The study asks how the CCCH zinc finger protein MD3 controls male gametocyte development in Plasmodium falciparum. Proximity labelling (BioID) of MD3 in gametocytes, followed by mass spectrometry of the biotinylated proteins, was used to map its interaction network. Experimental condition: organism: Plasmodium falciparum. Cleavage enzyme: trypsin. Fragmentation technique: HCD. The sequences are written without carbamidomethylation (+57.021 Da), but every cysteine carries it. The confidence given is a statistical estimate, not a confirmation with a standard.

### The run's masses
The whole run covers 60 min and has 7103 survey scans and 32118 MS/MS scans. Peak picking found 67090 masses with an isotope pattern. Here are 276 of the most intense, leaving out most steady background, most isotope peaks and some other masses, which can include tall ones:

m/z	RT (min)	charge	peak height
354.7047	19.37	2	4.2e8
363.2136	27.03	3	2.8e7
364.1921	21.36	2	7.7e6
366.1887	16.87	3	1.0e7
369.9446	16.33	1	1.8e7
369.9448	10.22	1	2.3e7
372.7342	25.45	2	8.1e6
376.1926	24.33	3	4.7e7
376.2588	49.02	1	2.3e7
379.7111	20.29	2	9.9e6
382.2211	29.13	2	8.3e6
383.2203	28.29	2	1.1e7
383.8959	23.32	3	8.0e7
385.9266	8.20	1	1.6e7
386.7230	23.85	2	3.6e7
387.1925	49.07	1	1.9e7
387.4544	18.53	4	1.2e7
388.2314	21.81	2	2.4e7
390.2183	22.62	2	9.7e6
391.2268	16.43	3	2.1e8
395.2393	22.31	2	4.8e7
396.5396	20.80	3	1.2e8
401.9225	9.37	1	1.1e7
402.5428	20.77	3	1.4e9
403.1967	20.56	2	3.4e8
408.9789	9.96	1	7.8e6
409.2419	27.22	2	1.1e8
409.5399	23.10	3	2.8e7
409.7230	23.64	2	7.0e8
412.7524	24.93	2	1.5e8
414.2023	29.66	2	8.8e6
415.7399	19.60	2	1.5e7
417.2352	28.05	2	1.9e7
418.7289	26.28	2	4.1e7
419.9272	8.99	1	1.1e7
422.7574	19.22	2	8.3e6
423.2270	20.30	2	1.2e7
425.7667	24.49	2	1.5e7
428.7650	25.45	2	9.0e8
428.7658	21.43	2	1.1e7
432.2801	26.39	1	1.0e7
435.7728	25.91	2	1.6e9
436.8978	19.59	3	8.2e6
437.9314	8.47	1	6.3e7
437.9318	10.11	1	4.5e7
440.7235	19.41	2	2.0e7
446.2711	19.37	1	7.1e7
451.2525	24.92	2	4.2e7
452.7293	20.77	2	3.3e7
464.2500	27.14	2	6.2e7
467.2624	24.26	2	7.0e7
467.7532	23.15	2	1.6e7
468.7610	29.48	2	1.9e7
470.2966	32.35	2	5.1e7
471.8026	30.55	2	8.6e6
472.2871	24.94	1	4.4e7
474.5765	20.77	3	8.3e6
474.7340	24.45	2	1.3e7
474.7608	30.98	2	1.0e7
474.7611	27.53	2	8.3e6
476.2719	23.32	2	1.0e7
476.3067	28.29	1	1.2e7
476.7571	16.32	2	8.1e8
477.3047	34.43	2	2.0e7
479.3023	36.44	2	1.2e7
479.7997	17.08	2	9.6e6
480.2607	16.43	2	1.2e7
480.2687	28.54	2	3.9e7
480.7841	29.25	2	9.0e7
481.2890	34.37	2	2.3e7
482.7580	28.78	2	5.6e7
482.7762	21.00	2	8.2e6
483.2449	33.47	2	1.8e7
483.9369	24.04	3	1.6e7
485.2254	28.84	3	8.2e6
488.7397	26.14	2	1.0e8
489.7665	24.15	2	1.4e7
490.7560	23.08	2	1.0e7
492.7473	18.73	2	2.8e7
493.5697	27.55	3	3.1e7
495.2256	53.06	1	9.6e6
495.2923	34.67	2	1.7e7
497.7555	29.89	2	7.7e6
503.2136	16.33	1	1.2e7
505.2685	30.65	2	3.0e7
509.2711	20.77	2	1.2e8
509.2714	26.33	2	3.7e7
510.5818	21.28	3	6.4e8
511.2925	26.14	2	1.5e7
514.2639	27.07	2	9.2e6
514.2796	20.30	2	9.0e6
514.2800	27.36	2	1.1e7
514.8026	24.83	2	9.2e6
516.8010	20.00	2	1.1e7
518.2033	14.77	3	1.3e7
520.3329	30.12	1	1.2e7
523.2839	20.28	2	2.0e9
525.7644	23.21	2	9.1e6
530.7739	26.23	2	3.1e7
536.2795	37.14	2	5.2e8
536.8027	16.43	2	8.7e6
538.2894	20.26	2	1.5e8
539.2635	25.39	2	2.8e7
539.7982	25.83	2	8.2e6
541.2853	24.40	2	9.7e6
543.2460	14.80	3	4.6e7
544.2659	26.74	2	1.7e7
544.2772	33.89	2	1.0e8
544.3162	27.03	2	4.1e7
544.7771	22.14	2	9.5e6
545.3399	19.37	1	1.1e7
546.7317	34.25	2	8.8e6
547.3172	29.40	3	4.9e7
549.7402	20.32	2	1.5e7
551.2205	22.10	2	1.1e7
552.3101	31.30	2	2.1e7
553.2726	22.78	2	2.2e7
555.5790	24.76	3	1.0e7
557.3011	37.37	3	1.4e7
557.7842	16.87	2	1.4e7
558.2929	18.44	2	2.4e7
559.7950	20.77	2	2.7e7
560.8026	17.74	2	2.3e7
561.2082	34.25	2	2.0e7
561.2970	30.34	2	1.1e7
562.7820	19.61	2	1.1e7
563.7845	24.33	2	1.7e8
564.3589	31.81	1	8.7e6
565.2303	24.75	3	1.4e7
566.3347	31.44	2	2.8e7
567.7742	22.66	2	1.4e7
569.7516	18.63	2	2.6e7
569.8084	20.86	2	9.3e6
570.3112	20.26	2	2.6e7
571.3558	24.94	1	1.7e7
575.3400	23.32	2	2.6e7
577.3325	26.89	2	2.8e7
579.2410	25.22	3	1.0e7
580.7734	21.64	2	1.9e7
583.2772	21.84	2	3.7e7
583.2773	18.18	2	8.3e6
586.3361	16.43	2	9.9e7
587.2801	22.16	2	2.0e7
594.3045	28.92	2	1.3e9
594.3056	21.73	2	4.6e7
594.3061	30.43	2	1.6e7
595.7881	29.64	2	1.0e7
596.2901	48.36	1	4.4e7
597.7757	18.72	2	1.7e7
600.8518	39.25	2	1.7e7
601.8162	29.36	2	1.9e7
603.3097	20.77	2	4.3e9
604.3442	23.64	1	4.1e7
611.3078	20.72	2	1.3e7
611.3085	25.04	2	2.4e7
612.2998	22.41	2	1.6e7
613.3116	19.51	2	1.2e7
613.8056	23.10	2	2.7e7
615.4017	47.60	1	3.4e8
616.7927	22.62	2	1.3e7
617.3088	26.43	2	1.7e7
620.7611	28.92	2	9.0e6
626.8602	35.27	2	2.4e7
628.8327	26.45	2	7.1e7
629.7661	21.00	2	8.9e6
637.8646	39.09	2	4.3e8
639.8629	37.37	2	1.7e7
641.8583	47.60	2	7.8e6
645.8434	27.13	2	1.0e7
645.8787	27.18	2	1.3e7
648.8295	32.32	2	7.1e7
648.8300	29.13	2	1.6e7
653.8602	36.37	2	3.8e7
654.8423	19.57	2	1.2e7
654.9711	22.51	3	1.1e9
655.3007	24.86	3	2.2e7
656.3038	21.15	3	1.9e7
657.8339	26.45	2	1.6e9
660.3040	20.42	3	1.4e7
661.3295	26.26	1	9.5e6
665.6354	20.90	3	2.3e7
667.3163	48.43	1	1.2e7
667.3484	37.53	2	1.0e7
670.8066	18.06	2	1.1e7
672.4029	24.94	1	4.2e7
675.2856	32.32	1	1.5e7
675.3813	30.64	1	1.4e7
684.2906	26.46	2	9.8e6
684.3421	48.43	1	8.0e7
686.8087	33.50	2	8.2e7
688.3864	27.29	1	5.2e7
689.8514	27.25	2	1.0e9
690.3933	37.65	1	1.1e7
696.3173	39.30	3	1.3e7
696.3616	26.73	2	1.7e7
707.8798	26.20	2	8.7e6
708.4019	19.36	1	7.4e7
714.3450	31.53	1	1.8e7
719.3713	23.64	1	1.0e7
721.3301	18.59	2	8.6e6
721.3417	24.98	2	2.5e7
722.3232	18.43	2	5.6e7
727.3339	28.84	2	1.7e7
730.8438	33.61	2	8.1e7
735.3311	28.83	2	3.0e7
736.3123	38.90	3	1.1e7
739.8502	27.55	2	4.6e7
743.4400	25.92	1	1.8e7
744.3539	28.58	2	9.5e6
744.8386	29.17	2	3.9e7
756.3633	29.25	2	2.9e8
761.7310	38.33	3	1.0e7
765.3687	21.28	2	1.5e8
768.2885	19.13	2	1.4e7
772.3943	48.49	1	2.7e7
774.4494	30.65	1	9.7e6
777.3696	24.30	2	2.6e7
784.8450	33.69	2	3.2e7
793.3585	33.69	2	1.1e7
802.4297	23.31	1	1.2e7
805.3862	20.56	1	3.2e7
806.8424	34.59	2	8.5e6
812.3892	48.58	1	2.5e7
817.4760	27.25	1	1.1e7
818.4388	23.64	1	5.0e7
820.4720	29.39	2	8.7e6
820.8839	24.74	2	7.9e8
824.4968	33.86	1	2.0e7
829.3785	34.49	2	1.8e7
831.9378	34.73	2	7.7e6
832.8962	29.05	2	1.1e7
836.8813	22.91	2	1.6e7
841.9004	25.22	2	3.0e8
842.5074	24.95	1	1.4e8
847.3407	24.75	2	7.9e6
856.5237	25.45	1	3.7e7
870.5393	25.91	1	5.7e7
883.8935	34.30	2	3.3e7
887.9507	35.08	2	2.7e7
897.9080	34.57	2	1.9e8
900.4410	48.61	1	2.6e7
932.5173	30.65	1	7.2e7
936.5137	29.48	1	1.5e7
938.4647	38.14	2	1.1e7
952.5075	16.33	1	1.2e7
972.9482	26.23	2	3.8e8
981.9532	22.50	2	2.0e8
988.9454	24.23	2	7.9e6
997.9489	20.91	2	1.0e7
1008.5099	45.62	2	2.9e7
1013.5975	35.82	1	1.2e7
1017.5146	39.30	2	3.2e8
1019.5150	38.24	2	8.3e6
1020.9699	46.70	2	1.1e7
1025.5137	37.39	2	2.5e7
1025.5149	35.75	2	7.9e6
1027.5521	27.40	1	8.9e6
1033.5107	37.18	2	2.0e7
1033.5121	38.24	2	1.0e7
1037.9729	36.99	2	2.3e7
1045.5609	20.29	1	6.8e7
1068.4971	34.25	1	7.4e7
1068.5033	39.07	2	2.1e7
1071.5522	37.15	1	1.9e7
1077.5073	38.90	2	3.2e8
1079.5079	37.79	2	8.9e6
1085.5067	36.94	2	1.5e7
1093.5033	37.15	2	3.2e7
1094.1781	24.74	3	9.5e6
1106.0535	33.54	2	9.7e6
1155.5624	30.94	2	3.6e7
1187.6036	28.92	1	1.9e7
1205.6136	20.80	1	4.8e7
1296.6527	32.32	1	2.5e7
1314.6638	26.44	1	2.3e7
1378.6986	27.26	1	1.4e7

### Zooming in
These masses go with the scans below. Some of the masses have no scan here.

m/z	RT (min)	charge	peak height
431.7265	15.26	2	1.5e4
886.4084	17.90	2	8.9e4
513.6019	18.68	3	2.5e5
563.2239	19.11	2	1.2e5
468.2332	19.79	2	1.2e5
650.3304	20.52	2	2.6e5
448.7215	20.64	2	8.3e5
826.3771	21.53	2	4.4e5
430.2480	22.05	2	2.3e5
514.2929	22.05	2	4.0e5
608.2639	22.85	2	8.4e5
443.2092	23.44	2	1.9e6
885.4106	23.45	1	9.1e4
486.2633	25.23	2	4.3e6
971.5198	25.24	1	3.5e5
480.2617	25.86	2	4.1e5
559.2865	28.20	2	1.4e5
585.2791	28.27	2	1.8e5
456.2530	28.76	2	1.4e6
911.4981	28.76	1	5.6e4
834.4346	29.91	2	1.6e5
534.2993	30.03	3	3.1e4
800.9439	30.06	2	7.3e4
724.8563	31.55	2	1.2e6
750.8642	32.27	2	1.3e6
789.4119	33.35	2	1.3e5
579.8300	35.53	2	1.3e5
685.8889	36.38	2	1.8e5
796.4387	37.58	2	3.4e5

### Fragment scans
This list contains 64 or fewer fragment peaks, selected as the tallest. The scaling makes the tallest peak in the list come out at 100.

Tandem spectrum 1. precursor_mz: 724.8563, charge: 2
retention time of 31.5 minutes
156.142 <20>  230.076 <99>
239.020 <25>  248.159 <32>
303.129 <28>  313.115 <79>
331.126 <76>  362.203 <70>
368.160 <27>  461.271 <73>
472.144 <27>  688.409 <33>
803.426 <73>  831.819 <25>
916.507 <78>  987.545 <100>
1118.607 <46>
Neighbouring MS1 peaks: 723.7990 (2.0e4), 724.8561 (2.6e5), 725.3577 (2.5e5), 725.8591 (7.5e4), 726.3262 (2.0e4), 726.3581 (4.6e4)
Matches: {"DNTMAIDNIVNTK": "almost certain, 99%"}
Fragment annotation: y2 at 248.16, y3 at 362.20, y4 at 461.27, y6 at 688.41, y7 at 803.43, y8 at 916.51, y9 at 987.55, b2 at 230.08, b3 at 331.13, b3-H2O at 313.12, a3 at 303.13

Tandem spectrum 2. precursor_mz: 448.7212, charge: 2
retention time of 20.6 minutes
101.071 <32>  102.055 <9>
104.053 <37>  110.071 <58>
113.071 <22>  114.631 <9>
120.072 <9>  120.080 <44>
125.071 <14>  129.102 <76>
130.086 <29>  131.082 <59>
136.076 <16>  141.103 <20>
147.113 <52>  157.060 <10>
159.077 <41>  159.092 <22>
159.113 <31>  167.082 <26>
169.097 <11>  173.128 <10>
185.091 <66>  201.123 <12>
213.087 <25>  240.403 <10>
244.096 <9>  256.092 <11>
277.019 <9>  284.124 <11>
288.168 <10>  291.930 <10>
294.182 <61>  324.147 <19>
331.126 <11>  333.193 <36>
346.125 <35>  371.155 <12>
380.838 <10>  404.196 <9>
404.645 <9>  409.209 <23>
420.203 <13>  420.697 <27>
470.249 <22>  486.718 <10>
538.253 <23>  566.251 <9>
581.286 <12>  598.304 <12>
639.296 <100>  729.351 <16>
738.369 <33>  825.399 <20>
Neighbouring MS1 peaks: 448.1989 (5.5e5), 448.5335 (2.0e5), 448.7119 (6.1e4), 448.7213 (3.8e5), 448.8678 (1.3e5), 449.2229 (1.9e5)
Matches: {"ASVTEDFK": "almost certain, 99%"}
Fragment annotation: y1 at 147.11, y2 at 294.18, y3 at 409.21, y4 at 538.25, y5 at 639.30, y6 at 738.37, y7 at 825.40, b2 at 159.08, y1-H2O at 129.10, y1-NH3 at 130.09, y7-H2O++ at 404.20, a2 at 131.08, internal TED at 346.13, immonium E at 102.06, immonium F at 120.08

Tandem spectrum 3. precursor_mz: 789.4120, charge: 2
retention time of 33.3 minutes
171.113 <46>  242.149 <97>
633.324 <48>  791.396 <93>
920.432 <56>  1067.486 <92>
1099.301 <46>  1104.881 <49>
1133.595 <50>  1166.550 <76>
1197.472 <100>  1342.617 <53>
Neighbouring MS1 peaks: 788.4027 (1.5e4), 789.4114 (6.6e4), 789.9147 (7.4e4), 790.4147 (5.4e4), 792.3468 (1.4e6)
Matches: {"AVIQVFEGTSGIDNK": "highly likely, 90%"}
Fragment annotation: y6 at 633.32, y8 at 791.40, y9 at 920.43, y10 at 1067.49, y11 at 1166.55, b2 at 171.11, internal IQ at 242.15

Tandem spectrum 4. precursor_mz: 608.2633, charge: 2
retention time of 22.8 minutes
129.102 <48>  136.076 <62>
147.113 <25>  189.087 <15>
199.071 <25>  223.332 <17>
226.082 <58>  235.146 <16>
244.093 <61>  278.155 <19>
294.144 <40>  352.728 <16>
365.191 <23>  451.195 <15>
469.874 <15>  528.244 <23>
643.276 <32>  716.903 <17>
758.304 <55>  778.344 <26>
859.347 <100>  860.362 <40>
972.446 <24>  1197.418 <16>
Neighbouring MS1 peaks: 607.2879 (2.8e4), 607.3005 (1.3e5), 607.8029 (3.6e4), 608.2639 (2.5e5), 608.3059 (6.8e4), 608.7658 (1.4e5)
Matches: {"ENITDDYSMK": "almost certain, 99%"}
Fragment annotation: y1 at 147.11, y2 at 278.16, y3 at 365.19, y4 at 528.24, y5 at 643.28, y6 at 758.30, y7 at 859.35, y8 at 972.45, b2 at 244.09, y1-H2O at 129.10, b2-H2O at 226.08, immonium Y at 136.08

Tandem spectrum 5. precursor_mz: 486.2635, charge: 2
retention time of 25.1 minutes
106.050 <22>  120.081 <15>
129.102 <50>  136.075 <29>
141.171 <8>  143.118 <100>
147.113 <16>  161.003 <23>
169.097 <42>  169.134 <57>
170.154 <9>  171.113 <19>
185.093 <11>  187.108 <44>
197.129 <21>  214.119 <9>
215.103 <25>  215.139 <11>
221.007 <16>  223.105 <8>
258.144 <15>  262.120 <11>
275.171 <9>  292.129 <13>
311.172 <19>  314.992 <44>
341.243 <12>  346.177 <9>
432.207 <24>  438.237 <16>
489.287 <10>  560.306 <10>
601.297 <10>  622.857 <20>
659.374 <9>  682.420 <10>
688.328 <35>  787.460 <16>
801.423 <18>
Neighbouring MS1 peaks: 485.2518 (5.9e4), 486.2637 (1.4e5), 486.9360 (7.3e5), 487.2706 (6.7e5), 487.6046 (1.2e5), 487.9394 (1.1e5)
Matches: {"GIISYYQK": "almost certain, 99%"}
Fragment annotation: y1 at 147.11, y2 at 275.17, y3 at 438.24, y4 at 601.30, y5 at 688.33, y6 at 801.42, b2 at 171.11, y1-H2O at 129.10, y2-NH3 at 258.14, a2 at 143.12, immonium Y at 136.08

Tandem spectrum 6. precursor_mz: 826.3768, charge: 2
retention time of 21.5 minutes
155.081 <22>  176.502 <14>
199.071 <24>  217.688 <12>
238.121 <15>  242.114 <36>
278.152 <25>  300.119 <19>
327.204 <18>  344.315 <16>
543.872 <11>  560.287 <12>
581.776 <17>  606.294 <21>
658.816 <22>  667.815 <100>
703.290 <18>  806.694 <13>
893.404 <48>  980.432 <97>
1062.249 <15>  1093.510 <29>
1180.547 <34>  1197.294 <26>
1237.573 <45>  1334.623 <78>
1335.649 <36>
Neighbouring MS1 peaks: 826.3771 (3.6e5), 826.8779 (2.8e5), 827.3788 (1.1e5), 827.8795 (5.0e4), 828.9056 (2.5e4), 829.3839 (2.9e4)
Matches: {"ESTPGSLSGTEQAEMK": "almost certain, 99%"}
Fragment annotation: y2 at 278.15, y5 at 606.29, y8 at 893.40, y9 at 980.43, y10 at 1093.51, y11 at 1180.55, y12 at 1237.57, y13 at 1334.62, y13++ at 667.82, y11-H2O++ at 581.78, y13-H2O++ at 658.82, b2-H2O at 199.07, b3-H2O at 300.12, internal PG at 155.08, internal PGS at 242.11

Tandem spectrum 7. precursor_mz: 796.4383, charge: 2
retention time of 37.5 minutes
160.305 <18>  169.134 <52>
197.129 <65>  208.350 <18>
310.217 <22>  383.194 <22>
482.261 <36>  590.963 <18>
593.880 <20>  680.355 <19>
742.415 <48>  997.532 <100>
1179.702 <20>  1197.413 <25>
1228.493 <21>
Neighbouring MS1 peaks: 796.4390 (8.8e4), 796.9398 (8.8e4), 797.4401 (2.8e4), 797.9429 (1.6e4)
Matches: {"GDLPVIPSAPVDLNGK": "highly likely, 90%"}
Fragment annotation: y7 at 742.42, y10 at 997.53, b4 at 383.19, b5 at 482.26, internal PV-CO at 169.13, internal PV at 197.13

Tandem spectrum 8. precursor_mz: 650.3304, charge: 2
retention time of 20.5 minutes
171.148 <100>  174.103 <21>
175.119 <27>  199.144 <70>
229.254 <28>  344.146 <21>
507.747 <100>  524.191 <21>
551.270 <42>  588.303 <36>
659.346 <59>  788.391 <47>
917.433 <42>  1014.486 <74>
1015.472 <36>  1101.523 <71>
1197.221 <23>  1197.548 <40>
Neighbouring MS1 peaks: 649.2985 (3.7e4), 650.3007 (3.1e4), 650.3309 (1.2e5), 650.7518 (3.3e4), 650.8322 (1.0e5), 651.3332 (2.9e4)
Matches: {"VVSPEEANEAVR": "almost certain, 99%"}
Fragment annotation: y1 at 175.12, y6 at 659.35, y7 at 788.39, y8 at 917.43, y9 at 1014.49, y9++ at 507.75, y10 at 1101.52, b2 at 199.14, a2 at 171.15

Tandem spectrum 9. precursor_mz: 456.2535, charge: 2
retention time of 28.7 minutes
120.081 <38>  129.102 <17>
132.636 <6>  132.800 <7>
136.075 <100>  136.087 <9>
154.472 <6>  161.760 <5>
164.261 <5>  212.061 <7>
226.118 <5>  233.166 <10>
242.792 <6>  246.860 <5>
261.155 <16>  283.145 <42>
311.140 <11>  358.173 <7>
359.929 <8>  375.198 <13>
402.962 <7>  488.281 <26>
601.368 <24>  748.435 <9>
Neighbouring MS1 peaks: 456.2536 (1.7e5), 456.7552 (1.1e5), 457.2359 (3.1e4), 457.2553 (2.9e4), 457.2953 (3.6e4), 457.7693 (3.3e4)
Matches: {"YFILNNK": "almost certain, 99%"}
Fragment annotation: y2 at 261.16, y3 at 375.20, y4 at 488.28, y5 at 601.37, y6 at 748.44, b2 at 311.14, y1-H2O at 129.10, y3-NH3 at 358.17, a2 at 283.15, immonium F at 120.08, immonium Y at 136.08

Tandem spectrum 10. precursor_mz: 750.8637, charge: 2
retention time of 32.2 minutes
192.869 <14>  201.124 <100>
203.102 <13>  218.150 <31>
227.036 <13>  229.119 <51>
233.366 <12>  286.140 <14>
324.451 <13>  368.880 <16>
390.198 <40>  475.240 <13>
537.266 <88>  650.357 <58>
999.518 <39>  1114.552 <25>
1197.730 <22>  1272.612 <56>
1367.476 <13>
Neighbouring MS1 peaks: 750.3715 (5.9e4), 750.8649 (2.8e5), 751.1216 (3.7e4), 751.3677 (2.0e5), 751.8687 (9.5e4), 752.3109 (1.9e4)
Matches: {"VEGTDSYVIFGDAK": "almost certain, 99%"}
Fragment annotation: y2 at 218.15, y4 at 390.20, y5 at 537.27, y6 at 650.36, y9 at 999.52, y10 at 1114.55, y12 at 1272.61, b2 at 229.12, b3 at 286.14, a2 at 201.12

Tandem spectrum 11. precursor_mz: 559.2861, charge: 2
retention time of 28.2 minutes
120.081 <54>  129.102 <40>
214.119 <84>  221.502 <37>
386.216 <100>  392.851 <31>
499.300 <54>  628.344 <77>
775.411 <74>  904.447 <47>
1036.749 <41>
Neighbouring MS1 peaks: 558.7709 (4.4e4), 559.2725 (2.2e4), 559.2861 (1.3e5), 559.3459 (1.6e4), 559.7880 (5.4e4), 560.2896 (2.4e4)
Matches: {"VNEFEIPGGR": "almost certain, 99%"}
Fragment annotation: y4 at 386.22, y5 at 499.30, y6 at 628.34, y7 at 775.41, y8 at 904.45, b2 at 214.12, immonium F at 120.08

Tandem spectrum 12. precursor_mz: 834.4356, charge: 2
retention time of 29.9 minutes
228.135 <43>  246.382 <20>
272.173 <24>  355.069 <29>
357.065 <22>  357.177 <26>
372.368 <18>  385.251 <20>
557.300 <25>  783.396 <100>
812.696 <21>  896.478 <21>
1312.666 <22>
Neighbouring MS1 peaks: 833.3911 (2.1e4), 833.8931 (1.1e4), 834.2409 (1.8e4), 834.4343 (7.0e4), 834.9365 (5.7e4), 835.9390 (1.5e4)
Matches: {"VQELSSQLPEGDIPR": "almost certain, 99%"}
Fragment annotation: y2 at 272.17, y3 at 385.25, y7 at 783.40, y8 at 896.48, b2 at 228.14, b3 at 357.18, b5 at 557.30

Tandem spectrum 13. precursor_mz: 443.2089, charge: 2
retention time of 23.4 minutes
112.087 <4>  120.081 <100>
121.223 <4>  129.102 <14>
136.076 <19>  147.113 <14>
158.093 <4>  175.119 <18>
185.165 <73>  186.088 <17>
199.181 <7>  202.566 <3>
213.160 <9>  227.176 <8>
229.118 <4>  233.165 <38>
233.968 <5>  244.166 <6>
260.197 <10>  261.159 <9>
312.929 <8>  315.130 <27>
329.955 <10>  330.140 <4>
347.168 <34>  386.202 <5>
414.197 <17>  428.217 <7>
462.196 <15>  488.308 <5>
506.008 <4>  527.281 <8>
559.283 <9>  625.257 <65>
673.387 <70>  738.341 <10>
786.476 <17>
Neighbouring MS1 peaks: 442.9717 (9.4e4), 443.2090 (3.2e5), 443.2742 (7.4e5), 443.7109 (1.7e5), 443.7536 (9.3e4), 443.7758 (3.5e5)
Matches: {"FLYDGDR": "almost certain, 98%"}
Fragment annotation: y1 at 175.12, y3 at 347.17, y4 at 462.20, y5 at 625.26, y6 at 738.34, b2 at 261.16, y1-NH3 at 158.09, y3-NH3 at 330.14, a2 at 233.17, immonium R-NH3 at 112.09, immonium F at 120.08, immonium Y at 136.08

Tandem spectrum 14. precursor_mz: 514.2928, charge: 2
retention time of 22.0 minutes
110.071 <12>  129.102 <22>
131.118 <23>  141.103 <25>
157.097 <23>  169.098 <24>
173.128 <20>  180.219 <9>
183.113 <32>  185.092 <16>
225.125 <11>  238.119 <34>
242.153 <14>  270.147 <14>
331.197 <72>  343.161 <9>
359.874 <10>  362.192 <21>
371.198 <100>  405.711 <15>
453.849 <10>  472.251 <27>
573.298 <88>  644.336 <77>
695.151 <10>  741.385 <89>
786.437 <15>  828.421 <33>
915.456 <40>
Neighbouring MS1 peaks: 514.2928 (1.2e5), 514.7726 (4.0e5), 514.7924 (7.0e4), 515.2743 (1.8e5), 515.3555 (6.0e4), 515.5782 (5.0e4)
Matches: {"IQENVIPSK": "highly likely, 90%"}
Fragment annotation: y3 at 331.20, y7 at 786.44, b2 at 242.15, b3 at 371.20, y1-H2O at 129.10, b2-NH3 at 225.13, internal ENV at 343.16

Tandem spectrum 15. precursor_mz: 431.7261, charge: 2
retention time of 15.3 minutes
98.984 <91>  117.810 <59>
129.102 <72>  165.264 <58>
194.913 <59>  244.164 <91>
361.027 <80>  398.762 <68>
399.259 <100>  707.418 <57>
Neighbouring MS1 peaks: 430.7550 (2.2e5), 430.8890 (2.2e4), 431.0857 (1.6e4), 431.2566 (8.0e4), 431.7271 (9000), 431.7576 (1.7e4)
Matches: {"KTTQCPK": "less likely, 35%"}
Fragment annotation: y2 at 244.16, y1-H2O at 129.10

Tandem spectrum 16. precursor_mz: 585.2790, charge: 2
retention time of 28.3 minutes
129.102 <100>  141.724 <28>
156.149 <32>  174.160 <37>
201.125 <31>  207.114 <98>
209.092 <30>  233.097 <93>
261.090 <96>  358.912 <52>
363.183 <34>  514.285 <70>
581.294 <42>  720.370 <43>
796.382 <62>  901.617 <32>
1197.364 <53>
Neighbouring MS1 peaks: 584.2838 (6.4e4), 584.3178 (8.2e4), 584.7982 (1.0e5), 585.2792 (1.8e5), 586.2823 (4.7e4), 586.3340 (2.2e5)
Matches: {"MELSQFATDK": "highly likely, 90%"}
Fragment annotation: y3 at 363.18, y5 at 581.29, y7 at 796.38, b2 at 261.09, y1-H2O at 129.10, a2 at 233.10

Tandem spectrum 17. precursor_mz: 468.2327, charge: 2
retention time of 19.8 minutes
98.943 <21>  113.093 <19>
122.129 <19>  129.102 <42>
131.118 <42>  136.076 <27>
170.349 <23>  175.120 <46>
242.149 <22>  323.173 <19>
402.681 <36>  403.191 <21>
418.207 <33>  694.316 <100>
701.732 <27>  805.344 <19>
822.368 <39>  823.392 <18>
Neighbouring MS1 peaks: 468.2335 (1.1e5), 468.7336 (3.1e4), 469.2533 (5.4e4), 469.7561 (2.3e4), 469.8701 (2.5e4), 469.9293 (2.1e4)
Matches: {"IQFENER": "more likely than not, 70%"}
Fragment annotation: y1 at 175.12, y3 at 418.21, y5 at 694.32, y6 at 822.37, b2 at 242.15, y6-NH3 at 805.34, y6-H2O++ at 402.68

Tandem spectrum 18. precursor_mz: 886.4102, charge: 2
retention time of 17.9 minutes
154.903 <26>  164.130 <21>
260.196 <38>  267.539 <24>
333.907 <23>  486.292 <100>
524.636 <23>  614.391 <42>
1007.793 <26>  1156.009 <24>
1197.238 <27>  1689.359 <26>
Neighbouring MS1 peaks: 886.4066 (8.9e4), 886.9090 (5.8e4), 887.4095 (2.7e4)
Matches: {"ENNNNNDDEVKPELK": "about even, 60%"}
Fragment annotation: y2 at 260.20, y4 at 486.29, y5 at 614.39

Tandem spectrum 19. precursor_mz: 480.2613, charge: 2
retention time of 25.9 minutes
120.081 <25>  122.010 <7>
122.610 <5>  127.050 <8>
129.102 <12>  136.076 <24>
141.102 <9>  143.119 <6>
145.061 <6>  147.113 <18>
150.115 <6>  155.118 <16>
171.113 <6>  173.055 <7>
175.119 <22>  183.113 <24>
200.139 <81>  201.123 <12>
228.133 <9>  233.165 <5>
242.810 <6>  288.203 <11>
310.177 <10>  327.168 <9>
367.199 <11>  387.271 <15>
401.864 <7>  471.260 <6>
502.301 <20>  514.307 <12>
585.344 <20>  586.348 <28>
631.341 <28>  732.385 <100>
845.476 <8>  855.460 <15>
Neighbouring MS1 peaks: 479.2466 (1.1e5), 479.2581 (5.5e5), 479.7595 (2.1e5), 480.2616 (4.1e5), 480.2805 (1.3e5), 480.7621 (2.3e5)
Matches: {"NLTEDVIR": "almost certain, 99%"}
Fragment annotation: y1 at 175.12, y2 at 288.20, y3 at 387.27, y4 at 502.30, y5 at 631.34, y6 at 732.39, y7 at 845.48, b2 at 228.13, a2 at 200.14, precursor-H2O++ at 471.26

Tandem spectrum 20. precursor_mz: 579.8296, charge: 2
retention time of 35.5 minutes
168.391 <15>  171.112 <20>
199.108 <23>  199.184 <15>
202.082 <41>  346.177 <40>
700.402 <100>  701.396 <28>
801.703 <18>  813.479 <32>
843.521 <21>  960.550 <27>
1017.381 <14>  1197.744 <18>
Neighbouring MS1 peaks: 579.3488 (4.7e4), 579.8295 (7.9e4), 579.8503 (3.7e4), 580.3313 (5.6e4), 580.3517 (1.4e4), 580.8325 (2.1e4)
Matches: {"TPFIPESVIR": "highly likely, 90%"}
Fragment annotation: y6 at 700.40, y7 at 813.48, y8 at 960.55, b2 at 199.11, b3 at 346.18, a2 at 171.11

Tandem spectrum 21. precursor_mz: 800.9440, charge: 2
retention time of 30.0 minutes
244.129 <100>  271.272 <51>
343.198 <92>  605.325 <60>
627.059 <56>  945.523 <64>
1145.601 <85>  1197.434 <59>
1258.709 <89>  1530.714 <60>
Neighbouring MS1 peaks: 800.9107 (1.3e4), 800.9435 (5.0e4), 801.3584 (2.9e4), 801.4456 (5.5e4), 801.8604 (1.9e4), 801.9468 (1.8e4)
Matches: {"DKVIGQEIITEEVK": "highly likely, 90%"}
Fragment annotation: y5 at 605.33, y10 at 1145.60, y11 at 1258.71, b2 at 244.13, b3 at 343.20

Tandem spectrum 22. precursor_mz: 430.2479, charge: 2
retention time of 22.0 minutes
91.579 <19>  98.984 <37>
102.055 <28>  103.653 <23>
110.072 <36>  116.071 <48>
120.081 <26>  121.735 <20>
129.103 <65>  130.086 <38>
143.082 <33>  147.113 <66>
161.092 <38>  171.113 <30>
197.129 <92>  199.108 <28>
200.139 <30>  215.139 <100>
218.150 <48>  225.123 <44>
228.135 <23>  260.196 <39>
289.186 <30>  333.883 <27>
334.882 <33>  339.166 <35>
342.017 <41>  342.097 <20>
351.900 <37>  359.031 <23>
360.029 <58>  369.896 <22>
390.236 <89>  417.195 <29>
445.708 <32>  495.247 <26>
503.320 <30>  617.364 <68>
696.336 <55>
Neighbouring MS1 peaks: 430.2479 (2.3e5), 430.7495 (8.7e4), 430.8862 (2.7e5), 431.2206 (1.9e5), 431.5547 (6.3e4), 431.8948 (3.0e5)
Matches: unidentified

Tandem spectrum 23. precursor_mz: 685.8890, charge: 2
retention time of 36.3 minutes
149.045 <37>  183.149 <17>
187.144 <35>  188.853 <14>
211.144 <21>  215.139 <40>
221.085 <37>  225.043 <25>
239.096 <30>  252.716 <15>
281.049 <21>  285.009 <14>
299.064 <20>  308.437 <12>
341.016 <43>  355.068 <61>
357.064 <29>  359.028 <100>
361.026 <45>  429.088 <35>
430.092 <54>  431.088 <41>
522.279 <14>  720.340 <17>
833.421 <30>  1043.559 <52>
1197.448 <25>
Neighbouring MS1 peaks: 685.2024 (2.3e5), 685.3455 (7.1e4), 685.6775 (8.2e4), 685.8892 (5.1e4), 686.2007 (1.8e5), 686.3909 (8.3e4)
Matches: {"TIIPLISQCTPK": "highly likely, 85%"}
Fragment annotation: y6 at 720.34, y7 at 833.42, y9 at 1043.56, y9++ at 522.28, b2 at 215.14, a2 at 187.14

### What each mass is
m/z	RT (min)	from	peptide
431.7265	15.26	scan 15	KTTQCPK (only a guess)
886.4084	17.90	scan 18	ENNNNNDDEVKPELK (uncertain)
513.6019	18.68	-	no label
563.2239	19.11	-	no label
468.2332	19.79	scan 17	IQFENER (uncertain)
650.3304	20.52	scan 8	VVSPEEANEAVR
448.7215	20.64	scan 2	ASVTEDFK
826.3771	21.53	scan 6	ESTPGSLSGTEQAEMK
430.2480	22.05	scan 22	no label
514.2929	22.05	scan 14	IQENVIPSK
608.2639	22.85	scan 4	ENITDDYSMK
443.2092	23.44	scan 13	FLYDGDR
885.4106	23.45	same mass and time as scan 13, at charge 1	FLYDGDR
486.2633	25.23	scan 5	GIISYYQK
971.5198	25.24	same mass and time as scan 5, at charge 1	GIISYYQK
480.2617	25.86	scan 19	NLTEDVIR
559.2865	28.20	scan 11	VNEFEIPGGR
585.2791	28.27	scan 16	MELSQFATDK
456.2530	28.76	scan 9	YFILNNK
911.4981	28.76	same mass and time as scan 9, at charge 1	YFILNNK
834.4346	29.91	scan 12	VQELSSQLPEGDIPR
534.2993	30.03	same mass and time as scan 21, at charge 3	DKVIGQEIITEEVK
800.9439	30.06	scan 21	DKVIGQEIITEEVK
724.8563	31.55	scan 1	DNTMAIDNIVNTK
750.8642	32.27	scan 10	VEGTDSYVIFGDAK
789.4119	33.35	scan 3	AVIQVFEGTSGIDNK
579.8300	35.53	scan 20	TPFIPESVIR
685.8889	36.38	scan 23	TIIPLISQCTPK
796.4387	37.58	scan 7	GDLPVIPSAPVDLNGK